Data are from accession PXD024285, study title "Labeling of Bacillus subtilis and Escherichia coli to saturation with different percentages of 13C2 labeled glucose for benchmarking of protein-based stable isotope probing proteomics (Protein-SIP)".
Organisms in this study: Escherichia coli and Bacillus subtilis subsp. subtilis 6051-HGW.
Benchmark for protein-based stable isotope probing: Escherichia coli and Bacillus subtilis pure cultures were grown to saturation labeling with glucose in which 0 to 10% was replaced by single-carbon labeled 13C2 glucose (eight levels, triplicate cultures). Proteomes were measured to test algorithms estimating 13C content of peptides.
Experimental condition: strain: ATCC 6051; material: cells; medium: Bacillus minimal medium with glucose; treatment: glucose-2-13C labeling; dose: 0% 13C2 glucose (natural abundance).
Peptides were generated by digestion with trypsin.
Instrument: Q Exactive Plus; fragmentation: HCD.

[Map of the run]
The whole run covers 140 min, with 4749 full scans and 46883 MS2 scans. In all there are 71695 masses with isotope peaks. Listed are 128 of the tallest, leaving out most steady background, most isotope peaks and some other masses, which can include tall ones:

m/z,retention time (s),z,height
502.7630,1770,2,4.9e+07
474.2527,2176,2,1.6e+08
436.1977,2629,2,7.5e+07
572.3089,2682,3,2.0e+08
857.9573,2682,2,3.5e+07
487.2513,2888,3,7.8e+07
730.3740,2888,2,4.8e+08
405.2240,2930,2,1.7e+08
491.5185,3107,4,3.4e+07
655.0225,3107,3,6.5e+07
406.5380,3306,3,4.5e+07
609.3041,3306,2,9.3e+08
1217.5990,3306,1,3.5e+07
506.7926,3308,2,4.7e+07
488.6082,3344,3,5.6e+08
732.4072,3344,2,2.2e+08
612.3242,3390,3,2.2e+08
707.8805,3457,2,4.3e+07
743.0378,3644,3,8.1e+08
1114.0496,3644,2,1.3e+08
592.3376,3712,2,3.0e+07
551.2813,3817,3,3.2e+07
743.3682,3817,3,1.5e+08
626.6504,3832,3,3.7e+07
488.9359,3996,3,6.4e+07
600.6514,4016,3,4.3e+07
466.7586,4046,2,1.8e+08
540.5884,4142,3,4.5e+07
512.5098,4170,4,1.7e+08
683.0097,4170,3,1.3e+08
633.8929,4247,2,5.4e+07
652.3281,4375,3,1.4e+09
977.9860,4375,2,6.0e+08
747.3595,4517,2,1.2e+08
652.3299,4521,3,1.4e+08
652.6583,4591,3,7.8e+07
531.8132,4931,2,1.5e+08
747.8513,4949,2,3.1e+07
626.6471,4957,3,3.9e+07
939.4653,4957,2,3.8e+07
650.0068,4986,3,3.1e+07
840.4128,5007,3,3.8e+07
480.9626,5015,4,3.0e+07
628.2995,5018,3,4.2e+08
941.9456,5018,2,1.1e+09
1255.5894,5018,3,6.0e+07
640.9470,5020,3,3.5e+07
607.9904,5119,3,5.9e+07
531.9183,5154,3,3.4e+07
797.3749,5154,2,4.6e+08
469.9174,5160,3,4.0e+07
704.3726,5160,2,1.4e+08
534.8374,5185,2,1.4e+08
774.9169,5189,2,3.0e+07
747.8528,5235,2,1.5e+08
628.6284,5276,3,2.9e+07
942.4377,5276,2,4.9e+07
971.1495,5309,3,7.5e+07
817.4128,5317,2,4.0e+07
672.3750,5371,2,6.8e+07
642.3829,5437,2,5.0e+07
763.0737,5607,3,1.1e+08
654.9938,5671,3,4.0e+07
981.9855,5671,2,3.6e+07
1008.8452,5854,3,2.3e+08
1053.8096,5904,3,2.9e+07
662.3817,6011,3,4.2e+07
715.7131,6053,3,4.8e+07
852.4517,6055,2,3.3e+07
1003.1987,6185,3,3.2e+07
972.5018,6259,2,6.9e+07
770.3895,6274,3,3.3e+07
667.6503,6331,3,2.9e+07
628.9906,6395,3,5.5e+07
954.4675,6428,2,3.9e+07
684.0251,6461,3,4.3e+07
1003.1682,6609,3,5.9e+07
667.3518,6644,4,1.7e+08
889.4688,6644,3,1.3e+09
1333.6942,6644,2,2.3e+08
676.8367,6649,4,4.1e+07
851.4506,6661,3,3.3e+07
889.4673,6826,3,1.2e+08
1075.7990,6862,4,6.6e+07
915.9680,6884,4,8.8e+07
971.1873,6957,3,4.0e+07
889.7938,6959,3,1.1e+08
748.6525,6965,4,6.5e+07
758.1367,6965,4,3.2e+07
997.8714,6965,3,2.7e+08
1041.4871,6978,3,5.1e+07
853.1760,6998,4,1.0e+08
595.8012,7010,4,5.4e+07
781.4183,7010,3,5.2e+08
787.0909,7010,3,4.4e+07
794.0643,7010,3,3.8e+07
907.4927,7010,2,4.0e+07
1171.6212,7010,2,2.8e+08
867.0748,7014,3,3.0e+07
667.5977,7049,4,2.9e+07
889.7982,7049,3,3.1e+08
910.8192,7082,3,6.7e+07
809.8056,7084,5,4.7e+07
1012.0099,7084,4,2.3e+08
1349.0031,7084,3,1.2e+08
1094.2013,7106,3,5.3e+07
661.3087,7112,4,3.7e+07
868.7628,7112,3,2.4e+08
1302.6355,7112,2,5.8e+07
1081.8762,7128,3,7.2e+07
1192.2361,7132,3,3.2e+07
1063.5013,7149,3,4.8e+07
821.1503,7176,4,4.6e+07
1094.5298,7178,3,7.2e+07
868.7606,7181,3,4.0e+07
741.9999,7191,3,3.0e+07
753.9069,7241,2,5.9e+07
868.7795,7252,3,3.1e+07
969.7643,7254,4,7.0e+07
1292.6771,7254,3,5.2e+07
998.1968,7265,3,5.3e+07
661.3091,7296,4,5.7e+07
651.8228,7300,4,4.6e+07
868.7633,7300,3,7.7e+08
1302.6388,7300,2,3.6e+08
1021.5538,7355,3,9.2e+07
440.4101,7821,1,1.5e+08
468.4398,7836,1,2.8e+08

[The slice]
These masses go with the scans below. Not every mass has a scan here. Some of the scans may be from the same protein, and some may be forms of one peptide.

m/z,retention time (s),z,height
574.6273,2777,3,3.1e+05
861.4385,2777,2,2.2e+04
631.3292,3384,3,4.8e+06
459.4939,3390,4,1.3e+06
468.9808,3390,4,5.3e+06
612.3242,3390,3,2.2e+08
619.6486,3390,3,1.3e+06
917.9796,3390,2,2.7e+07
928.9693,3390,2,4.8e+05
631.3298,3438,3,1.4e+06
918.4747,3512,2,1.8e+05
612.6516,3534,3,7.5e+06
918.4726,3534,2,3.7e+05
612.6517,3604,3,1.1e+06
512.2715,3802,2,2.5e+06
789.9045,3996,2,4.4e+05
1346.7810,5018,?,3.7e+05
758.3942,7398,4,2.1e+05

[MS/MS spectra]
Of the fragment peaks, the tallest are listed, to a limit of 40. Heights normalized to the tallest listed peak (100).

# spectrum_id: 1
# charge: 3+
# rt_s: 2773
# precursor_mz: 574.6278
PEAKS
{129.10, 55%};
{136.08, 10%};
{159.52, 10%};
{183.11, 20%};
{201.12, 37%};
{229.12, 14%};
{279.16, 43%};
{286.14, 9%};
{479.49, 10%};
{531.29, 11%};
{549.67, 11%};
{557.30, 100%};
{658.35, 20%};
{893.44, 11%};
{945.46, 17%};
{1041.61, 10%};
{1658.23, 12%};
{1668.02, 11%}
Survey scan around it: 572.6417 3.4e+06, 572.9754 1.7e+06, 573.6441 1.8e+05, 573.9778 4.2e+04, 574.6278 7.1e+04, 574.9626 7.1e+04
Call: LDGTYKVDTATPANQK
Estimated probability: 0.90
From: Flagellin (hag, P02968)
Fragment annotation: y1-18 at 129.10, Y immonium at 136.08, a2 at 201.12, b2 at 229.12, y5(2+) at 279.16, b3 at 286.14, y5 at 557.30, y6 at 658.35, y9 at 945.46

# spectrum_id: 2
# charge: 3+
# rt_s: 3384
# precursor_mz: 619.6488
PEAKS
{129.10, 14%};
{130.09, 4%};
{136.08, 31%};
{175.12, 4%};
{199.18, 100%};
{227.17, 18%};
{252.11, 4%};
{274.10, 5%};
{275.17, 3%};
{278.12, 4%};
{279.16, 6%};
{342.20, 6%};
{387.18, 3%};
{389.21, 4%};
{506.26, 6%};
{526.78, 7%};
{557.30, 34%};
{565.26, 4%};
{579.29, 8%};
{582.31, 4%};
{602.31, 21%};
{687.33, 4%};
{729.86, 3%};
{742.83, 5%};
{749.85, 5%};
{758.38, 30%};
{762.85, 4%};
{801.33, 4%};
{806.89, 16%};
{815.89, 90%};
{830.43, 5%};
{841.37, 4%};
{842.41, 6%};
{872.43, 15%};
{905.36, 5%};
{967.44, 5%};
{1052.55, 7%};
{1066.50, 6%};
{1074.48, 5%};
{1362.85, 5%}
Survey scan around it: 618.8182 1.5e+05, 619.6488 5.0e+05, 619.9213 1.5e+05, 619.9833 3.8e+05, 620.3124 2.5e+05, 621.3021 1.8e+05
Call: LLDGTYKVDTATPANQK, carrying a sodium ion in place of a proton (+21.982 Da) at an undetermined site
Estimated probability: 0.90
From: Flagellin (hag, P02968)
Fragment annotation: y1-18 at 129.10, y1-17 at 130.09, Y immonium at 136.08, a2 at 199.18, b2 at 227.17, internal DGT at 274.10, y2 at 275.17, y5(2+) at 279.16, b3 at 342.20, y3 at 389.21, y5 at 557.30, y13(2+) at 729.86, y14-17(2+) at 749.85, y14(2+) at 758.38, y15-18(2+) at 806.89, y15(2+) at 815.89, y8 at 830.43, y16(2+) at 872.43, y9 at 967.44, y10 at 1066.50

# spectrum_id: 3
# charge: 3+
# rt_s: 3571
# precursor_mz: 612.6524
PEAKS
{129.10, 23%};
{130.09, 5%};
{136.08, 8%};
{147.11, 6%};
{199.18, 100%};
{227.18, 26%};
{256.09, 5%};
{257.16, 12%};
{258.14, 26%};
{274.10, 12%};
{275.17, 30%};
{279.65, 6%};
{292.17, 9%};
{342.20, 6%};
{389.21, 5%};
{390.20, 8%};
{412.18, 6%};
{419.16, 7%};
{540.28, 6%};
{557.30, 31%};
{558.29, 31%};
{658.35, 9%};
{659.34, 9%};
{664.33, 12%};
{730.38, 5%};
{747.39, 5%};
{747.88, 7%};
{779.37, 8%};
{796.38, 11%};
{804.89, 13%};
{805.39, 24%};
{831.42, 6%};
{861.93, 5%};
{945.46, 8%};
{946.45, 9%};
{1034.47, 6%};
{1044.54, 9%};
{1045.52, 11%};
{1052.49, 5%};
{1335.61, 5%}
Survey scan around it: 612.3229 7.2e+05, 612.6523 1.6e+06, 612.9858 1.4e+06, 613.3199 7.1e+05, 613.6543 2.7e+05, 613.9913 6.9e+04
Relative to scan 2, this peptide measures about 20.99 Da lighter. Shared peaks include scan 2's b2, b3 and y2. Moved by the same mass, divided by the ion's charge: scan 2's y9 to 946.45, y10 to 1045.52, y14(2+) to 747.88, y15(2+) to 805.39, y16(2+) to 861.93.
Call: LLDGTYKVDTATPAN[Deamidated]QK
Estimated probability: 0.98
From: Flagellin (hag, P02968)
Fragment annotation: y1-18 at 129.10, y1-17 at 130.09, Y immonium at 136.08, y1 at 147.11, a2 at 199.18, b2 at 227.18, internal DGT-18 at 256.09, y2-18 at 257.16, y2-17 at 258.14, internal DGT at 274.10, y2 at 275.17, y5(2+) at 279.65, internal YK at 292.17, b3 at 342.20, y3 at 390.20, internal PAN[Deamidated]Q at 412.18, y5 at 558.29, y6 at 659.34, y7 at 730.38, y14(2+) at 747.88, y15-18(2+) at 796.38, y15(2+) at 805.39, y8 at 831.42, y16(2+) at 861.93, y9 at 946.45, y10 at 1045.52

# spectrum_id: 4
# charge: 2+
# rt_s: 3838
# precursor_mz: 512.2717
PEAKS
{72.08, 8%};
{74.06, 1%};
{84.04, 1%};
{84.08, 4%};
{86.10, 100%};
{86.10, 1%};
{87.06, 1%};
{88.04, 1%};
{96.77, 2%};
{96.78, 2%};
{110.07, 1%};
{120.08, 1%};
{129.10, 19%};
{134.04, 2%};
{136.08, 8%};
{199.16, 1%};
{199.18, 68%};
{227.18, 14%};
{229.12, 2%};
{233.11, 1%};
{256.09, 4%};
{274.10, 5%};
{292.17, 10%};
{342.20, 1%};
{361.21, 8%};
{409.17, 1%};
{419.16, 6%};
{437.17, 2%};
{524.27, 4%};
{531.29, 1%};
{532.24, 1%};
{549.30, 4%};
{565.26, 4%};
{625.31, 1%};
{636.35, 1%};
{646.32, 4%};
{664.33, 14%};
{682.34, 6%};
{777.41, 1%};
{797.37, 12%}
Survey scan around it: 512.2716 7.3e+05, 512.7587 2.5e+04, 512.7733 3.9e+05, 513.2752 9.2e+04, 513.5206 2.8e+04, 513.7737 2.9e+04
Against scan 3, the neutral mass is about 812.41 Da lighter. Shared peaks include scan 3's b2 and b3. Shifted by that mass: that scan's y10 to 233.11 (y2 here).
Call: LLDGTYKVD
Estimated probability: 0.99
From: Flagellin (hag, P02968)
Fragment annotation: V immonium at 72.08, T immonium at 74.06, K-17 immonium at 84.08, L/I immonium at 86.10, D immonium at 88.04, y1 at 134.04, Y immonium at 136.08, a2 at 199.18, b2 at 227.18, internal LD at 229.12, y2 at 233.11, internal DGT-18 at 256.09, internal DGT at 274.10, internal YK at 292.17, b3 at 342.20, y3 at 361.21, internal DGTY at 437.17, y4 at 524.27, y5 at 625.31, y6-18 at 664.33, y6 at 682.34, y7 at 797.37

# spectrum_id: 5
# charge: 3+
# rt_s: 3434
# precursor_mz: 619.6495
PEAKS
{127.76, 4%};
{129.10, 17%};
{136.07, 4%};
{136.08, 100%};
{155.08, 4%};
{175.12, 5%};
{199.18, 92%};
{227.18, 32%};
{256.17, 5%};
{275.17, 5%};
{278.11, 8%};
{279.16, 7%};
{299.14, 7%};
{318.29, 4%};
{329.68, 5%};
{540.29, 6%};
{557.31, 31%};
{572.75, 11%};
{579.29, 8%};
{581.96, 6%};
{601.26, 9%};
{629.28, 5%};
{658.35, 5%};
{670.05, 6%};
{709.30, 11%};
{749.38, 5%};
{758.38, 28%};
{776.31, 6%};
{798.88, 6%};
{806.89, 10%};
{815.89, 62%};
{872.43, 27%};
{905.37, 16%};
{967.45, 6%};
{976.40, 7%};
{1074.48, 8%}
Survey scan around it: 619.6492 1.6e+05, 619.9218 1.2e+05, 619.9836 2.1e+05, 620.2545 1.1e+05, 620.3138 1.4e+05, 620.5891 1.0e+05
Call: LLDGTYKVDTATPANQK with a sodium ion in place of a proton (+21.982 Da) (unlocalised)
Estimated probability: 0.40
From: Flagellin (hag, P02968), if the peptide is right
Fragment annotation: y1-18 at 129.10, Y immonium at 136.08, a2 at 199.18, b2 at 227.18, y2 at 275.17, y5(2+) at 279.16, y6(2+) at 329.68, y5 at 557.31, y16(3+) at 581.96, y6 at 658.35, y14-18(2+) at 749.38, y14(2+) at 758.38, y15-18(2+) at 806.89, y15(2+) at 815.89, y16(2+) at 872.43, y9 at 967.45

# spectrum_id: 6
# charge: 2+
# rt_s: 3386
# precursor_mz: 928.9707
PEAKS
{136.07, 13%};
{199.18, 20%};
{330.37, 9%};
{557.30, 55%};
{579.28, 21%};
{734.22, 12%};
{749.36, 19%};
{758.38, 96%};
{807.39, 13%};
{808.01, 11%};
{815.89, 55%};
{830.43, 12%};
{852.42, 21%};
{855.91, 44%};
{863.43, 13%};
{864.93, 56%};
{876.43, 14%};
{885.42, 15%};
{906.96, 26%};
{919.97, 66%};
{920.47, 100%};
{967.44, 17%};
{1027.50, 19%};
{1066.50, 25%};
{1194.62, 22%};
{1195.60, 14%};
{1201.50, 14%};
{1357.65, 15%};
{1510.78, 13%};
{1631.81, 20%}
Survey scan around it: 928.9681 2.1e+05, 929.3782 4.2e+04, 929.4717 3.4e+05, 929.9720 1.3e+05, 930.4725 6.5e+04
The same neutral mass as scan 2, in a different charge state and at about the same time. The peaks in common include scan 2's y5, y8, y9, y10, y14(2+) and y15(2+).
Call: LLDGTYKVDTATPANQK with a sodium ion in place of a proton (+21.982 Da); the site is not settled
Estimated probability: 0.90
From: Flagellin (hag, P02968)
Fragment annotation: Y immonium at 136.07, a2 at 199.18, y5 at 557.30, y14-18(2+) at 749.36, y14(2+) at 758.38, y15(2+) at 815.89, y8 at 830.43, b16(2+) at 855.91, y16-18(2+) at 863.43, p-18(2+) at 919.97, p-17(2+) at 920.47, y9 at 967.44, b9 at 1027.50, y10 at 1066.50, y11 at 1194.62, y12 at 1357.65

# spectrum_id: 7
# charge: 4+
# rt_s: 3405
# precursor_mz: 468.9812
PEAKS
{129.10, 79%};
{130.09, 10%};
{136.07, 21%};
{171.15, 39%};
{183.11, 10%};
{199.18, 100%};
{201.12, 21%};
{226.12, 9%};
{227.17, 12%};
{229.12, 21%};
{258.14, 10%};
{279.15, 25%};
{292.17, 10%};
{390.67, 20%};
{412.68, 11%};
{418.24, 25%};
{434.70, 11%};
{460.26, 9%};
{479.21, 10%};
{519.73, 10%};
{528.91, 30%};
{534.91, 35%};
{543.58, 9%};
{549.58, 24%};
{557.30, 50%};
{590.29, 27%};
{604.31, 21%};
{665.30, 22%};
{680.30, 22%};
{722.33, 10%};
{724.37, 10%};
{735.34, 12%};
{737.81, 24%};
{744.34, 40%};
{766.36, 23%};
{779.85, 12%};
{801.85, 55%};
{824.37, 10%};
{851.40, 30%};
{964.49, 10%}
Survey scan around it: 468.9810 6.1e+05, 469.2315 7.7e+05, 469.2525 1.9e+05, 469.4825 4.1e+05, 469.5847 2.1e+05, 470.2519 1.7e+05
Call: LLDGTYKVDTATPANQK plus a calcium ion in place of two protons (+37.947 Da), site not determined
Estimated probability: 0.40
From: Flagellin (hag, P02968), if the peptide is right
Fragment annotation: y1-18 at 129.10, y1-17 at 130.09, Y immonium at 136.07, a2 at 199.18, b2 at 227.17, y2-17 at 258.14, y5(2+) at 279.15, y4 at 460.26, y15(3+) at 549.58, y5 at 557.30, y14(2+) at 766.36

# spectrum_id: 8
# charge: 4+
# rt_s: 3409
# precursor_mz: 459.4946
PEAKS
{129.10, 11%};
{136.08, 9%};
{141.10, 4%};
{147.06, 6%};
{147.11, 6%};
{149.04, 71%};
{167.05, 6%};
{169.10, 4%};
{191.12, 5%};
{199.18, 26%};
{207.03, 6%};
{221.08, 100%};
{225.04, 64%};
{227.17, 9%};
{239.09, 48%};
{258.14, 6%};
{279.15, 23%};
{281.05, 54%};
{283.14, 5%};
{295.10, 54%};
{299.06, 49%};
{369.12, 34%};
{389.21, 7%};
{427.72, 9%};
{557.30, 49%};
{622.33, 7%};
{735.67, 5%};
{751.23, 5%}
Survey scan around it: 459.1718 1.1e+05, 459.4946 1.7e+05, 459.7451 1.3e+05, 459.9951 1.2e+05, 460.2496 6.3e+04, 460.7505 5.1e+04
Compared with scan 3, the neutral mass is about 0.99 Da lighter. Shared peaks include scan 3's b2 and y1. Moved by the same mass, divided by the ion's charge: that scan's y3 to 389.21, y5 to 557.30, y5(2+) to 279.15.
Call: LLDGTYKVDTATPANQK
Estimated probability: 0.90
From: Flagellin (hag, P02968)
Fragment annotation: y1-18 at 129.10, Y immonium at 136.08, y1 at 147.11, a2 at 199.18, b2 at 227.17, y2-17 at 258.14, y5(2+) at 279.15, y3 at 389.21, y5 at 557.30

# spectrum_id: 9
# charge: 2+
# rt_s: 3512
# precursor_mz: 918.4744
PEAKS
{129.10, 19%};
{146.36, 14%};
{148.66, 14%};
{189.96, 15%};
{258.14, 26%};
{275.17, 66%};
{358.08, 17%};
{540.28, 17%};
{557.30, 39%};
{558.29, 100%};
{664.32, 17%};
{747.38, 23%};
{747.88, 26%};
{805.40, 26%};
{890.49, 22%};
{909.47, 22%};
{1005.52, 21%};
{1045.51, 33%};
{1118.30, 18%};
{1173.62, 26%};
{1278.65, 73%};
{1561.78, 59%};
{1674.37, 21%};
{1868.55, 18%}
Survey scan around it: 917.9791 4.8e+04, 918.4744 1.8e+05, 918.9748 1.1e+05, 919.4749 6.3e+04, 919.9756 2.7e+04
The same neutral mass as scan 3, in a different charge state. Recurring here: that scan's y2, y5, y10, y14(2+) and y15(2+).
Call: LLDGTYKVDTATPAN[Deamidated]QK
Estimated probability: 0.99
From: Flagellin (hag, P02968)
Fragment annotation: y1-18 at 129.10, y2-17 at 258.14, y2 at 275.17, y5 at 558.29, y14(2+) at 747.88, y15(2+) at 805.40, b8 at 890.49, p-18(2+) at 909.47, b9 at 1005.52, y10 at 1045.51, y11 at 1173.62, b12 at 1278.65, b15 at 1561.78

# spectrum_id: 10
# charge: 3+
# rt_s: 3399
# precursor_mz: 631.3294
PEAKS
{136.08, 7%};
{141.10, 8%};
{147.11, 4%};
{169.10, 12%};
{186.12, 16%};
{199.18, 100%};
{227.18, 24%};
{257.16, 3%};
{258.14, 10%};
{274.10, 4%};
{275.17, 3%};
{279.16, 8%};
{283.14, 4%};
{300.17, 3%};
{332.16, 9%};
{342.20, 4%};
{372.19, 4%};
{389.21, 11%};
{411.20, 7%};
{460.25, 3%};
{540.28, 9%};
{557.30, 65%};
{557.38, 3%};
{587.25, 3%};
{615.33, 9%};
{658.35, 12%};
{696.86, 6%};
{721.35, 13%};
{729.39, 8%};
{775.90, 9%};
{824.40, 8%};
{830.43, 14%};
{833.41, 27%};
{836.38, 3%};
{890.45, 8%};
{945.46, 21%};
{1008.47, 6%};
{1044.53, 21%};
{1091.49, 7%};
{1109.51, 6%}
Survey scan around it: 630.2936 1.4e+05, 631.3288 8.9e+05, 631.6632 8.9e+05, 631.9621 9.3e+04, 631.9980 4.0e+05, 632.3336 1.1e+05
Compared with scan 8, this peptide measures about 57.02 Da heavier. Recurring here: that scan's b2, y1, y3, y5 and y5(2+).
Call: LLDGTYK[Carbamidomethyl]VDTATPANQK
Estimated probability: 0.75
From: Flagellin (hag, P02968), if the peptide is right
Fragment annotation: Y immonium at 136.08, internal PA-28 at 141.10, y1 at 147.11, internal PA at 169.10, a2 at 199.18, b2 at 227.18, y2-18 at 257.16, y2-17 at 258.14, internal DGT at 274.10, y2 at 275.17, y5(2+) at 279.16, internal PAN at 283.14, b3 at 342.20, y3-17 at 372.19, y3 at 389.21, internal PANQ at 411.20, y4 at 460.25, y5-17 at 540.28, y5 at 557.30, y11(2+) at 615.33, y6 at 658.35, y12(2+) at 696.86, y7 at 729.39, y14(2+) at 775.90, y15-18(2+) at 824.40, y8 at 830.43, y15(2+) at 833.41, y9 at 945.46, y10 at 1044.53

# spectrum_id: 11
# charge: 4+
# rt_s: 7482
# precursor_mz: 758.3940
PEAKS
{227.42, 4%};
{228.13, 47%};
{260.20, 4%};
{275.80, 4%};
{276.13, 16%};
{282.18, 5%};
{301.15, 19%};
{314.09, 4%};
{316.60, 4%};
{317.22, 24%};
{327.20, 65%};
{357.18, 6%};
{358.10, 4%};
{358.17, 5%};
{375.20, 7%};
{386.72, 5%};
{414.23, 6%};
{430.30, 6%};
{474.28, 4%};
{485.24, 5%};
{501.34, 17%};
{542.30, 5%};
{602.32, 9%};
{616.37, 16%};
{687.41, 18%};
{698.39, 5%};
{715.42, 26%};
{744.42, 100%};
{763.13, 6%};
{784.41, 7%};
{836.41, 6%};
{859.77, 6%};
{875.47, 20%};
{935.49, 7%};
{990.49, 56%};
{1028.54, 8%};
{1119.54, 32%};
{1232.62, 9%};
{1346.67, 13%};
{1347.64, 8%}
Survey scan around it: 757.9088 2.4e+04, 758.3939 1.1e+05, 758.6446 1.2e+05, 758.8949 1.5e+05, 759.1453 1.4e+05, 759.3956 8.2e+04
Call: NLVFQIGANATQQISVNIEDMGADALGIK
Estimated probability: 0.99
From: Flagellin (hag, P02968)
Fragment annotation: b2 at 228.13, y2 at 260.20, internal FQ at 276.13, internal ATQ at 301.15, y3 at 317.22, b3 at 327.20, internal NIE at 357.18, internal TQQ at 358.17, internal VFQ at 375.20, internal ISVN at 414.23, y4 at 430.30, b4 at 474.28, y5 at 501.34, b5 at 602.32, y6 at 616.37, y7 at 687.41, b6-17 at 698.39, b6 at 715.42, y8 at 744.42, y9 at 875.47, y10 at 990.49, y11 at 1119.54, y12 at 1232.62, y13 at 1346.67

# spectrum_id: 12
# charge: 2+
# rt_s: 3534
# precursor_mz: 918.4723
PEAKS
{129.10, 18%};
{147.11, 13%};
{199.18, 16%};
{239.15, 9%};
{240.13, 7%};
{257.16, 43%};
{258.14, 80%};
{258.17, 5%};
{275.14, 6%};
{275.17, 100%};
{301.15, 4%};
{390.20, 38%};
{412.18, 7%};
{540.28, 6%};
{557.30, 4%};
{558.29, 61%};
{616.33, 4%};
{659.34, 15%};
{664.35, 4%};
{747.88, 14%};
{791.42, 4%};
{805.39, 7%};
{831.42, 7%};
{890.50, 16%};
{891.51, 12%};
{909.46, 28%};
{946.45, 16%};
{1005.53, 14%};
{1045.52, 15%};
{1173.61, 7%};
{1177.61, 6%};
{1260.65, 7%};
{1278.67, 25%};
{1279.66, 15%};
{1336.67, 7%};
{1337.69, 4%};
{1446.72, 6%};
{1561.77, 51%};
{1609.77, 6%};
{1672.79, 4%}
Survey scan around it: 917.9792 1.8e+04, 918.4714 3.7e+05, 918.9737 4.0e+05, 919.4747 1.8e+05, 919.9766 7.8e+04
Same precursor as scan 9 and at about the same time. Recurring here: that scan's b12, b15, y2, y5, y10, y11, y14(2+) and y15(2+).
Call: LLDGTYKVDTATPAN[Deamidated]QK
Estimated probability: 0.99
From: Flagellin (hag, P02968)
Fragment annotation: y1-18 at 129.10, y1 at 147.11, a2 at 199.18, y2-18 at 257.16, y2-17 at 258.14, y2 at 275.17, y3 at 390.20, internal PAN[Deamidated]Q at 412.18, y5 at 558.29, y6 at 659.34, y14(2+) at 747.88, b7 at 791.42, y15(2+) at 805.39, y8 at 831.42, b8 at 890.50, p-18(2+) at 909.46, y9 at 946.45, b9 at 1005.53, y10 at 1045.52, y11 at 1173.61, b11 at 1177.61, b12-18 at 1260.65, b12 at 1278.67, y12 at 1336.67, b15 at 1561.77, y15 at 1609.77, b16-17 at 1672.79

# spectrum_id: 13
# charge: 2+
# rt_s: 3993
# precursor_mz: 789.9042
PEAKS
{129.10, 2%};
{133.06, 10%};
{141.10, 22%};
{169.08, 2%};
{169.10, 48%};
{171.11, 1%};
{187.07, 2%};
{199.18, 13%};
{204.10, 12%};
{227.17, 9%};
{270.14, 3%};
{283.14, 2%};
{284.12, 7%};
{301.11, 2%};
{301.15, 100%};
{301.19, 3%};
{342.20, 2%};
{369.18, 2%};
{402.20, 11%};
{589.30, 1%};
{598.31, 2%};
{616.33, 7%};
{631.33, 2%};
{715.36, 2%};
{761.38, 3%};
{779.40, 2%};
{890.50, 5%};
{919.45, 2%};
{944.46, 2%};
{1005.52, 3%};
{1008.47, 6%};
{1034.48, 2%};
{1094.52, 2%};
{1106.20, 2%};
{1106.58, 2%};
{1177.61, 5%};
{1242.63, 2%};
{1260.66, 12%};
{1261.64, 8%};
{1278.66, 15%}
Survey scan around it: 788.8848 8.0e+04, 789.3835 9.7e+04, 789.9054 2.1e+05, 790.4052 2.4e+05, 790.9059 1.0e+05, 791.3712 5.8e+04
Compared with scan 8, the neutral mass is about 256.16 Da lighter. The peaks in common include scan 8's b2. Shifted by that mass: scan 8's y3 to 133.06 (y1 here), y5 to 301.15 (y3 here).
Call: LLDGTYKVDTATPAN
Estimated probability: 0.99
From: Flagellin (hag, P02968)
Fragment annotation: y1 at 133.06, internal PA-28 at 141.10, internal PA at 169.10, y2-17 at 187.07, a2 at 199.18, y2 at 204.10, b2 at 227.17, internal ATP at 270.14, y3-18 at 283.14, y3-17 at 284.12, y3 at 301.15, b3 at 342.20, y4 at 402.20, b14-17(2+) at 715.36, b8 at 890.50, b9 at 1005.52, b10 at 1106.58, b11 at 1177.61, b12-18 at 1260.66, b12 at 1278.66

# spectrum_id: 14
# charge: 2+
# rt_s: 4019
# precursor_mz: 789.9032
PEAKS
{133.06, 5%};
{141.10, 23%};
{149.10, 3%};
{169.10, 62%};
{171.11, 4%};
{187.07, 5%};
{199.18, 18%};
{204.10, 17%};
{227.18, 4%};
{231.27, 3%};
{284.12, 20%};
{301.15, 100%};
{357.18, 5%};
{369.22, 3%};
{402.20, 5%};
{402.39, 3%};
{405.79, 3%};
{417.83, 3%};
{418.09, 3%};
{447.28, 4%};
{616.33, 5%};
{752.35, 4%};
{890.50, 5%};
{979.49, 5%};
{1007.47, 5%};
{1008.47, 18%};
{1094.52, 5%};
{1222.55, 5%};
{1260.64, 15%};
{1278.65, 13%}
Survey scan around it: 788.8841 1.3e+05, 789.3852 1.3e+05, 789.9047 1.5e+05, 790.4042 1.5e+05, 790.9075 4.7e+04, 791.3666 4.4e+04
Same precursor as scan 13 and at about the same time. Recurring here: scan 13's b2, b8, b12, y1, y2, y3 and y4.
Call: LLDGTYKVDTATPAN
Estimated probability: 0.90
From: Flagellin (hag, P02968)
Fragment annotation: y1 at 133.06, internal PA-28 at 141.10, internal PA at 169.10, y2-17 at 187.07, a2 at 199.18, y2 at 204.10, b2 at 227.18, y3-17 at 284.12, y3 at 301.15, y4 at 402.20, b8 at 890.50, b12-18 at 1260.64, b12 at 1278.65

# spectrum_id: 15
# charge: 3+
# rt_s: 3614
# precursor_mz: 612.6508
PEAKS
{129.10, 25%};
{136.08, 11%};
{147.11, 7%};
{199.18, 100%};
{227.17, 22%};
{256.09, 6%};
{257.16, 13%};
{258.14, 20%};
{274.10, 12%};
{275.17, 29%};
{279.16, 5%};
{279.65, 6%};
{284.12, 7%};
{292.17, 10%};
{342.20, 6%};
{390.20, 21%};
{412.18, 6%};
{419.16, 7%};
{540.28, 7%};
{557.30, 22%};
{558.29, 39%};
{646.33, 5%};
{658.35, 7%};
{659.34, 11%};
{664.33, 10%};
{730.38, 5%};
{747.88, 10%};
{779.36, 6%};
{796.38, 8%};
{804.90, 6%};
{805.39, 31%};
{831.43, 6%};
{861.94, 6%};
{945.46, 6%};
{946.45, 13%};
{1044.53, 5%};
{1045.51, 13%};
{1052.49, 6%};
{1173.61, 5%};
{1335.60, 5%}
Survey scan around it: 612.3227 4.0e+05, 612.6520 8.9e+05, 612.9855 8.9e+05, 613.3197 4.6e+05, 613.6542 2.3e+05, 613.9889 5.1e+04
Same neutral mass as scan 12, in a different charge state. The peaks in common include that scan's y5, y6, y8, y9, y10, y11, y14(2+) and y15(2+).
Call: LLDGTYKVDTATPAN[Deamidated]QK
Estimated probability: 0.99
From: Flagellin (hag, P02968)
Fragment annotation: y1-18 at 129.10, Y immonium at 136.08, y1 at 147.11, a2 at 199.18, b2 at 227.17, internal DGT-18 at 256.09, y2-18 at 257.16, y2-17 at 258.14, internal DGT at 274.10, y2 at 275.17, y5(2+) at 279.65, internal PAN[Deamidated] at 284.12, internal YK at 292.17, b3 at 342.20, y3 at 390.20, internal PAN[Deamidated]Q at 412.18, y5 at 558.29, y6 at 659.34, y7 at 730.38, y14(2+) at 747.88, y15-18(2+) at 796.38, y15(2+) at 805.39, y8 at 831.43, y16(2+) at 861.94, y9 at 946.45, y10 at 1045.51, y11 at 1173.61

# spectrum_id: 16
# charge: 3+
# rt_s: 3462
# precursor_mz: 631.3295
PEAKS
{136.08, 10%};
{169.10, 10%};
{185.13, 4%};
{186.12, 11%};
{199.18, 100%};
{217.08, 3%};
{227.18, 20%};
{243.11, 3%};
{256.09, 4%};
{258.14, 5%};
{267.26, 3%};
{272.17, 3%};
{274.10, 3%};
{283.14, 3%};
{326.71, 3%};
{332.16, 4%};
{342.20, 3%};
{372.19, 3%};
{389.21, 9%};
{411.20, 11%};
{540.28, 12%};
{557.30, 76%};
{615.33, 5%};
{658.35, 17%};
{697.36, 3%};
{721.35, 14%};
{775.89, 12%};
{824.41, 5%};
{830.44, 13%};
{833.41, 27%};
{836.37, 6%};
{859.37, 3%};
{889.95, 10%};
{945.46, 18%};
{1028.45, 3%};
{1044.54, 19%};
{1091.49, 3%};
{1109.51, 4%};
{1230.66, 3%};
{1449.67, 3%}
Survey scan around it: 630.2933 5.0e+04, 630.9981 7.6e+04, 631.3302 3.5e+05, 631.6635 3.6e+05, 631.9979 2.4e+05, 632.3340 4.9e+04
Compared with scan 8, the neutral mass is about 57.02 Da heavier. Shared peaks include scan 8's b2, y3 and y5.
Call: LLDGTYK[Carbamidomethyl]VDTATPANQK
Estimated probability: 0.75
From: Flagellin (hag, P02968), if the peptide is right
Fragment annotation: Y immonium at 136.08, internal PA at 169.10, a2 at 199.18, b2 at 227.18, internal NQ at 243.11, internal DGT-18 at 256.09, y2-17 at 258.14, internal DGT at 274.10, internal PAN at 283.14, b3 at 342.20, y3-17 at 372.19, y3 at 389.21, internal PANQ at 411.20, y5-17 at 540.28, y5 at 557.30, y11(2+) at 615.33, y6 at 658.35, y14(2+) at 775.89, y15-18(2+) at 824.41, y8 at 830.44, y15(2+) at 833.41, y16(2+) at 889.95, y9 at 945.46, y10 at 1044.54

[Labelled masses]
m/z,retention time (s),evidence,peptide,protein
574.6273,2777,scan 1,LDGTYKVDTATPANQK,hag
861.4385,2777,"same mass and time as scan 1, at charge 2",LDGTYKVDTATPANQK,hag
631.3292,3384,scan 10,LLDGTYK[Carbamidomethyl]VDTATPANQK (uncertain),"hag, if the peptide is right"
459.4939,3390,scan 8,LLDGTYKVDTATPANQK,hag
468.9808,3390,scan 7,"LLDGTYKVDTATPANQK and a calcium ion in place of two protons (+37.947 Da), position not fixed by the fragments (only a guess)","hag, if the peptide is right"
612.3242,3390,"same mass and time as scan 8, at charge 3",LLDGTYKVDTATPANQK,hag
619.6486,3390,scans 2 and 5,LLDGTYKVDTATPANQK + a sodium ion in place of a proton (+21.982 Da) (site open),hag
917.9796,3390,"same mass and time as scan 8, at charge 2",LLDGTYKVDTATPANQK,hag
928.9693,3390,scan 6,LLDGTYKVDTATPANQK + a sodium ion in place of a proton (+21.982 Da) (site open),hag
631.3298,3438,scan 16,LLDGTYK[Carbamidomethyl]VDTATPANQK (uncertain),"hag, if the peptide is right"
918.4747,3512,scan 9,LLDGTYKVDTATPAN[Deamidated]QK,hag
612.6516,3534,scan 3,LLDGTYKVDTATPAN[Deamidated]QK,hag
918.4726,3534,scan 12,LLDGTYKVDTATPAN[Deamidated]QK,hag
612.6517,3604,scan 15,LLDGTYKVDTATPAN[Deamidated]QK,hag
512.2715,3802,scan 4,LLDGTYKVD,hag
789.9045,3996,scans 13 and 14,LLDGTYKVDTATPAN,hag
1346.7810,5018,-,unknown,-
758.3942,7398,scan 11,NLVFQIGANATQQISVNIEDMGADALGIK,hag

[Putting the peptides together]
- Scans 1, 2, 3, 4, 6, 8, 9, 11, 12, 13, 14 and 15: 5 peptides of Flagellin (hag, P02968). These scans cover residues 137-182 of its 304 residues. Scans 5, 7, 10 and 16 may belong here too.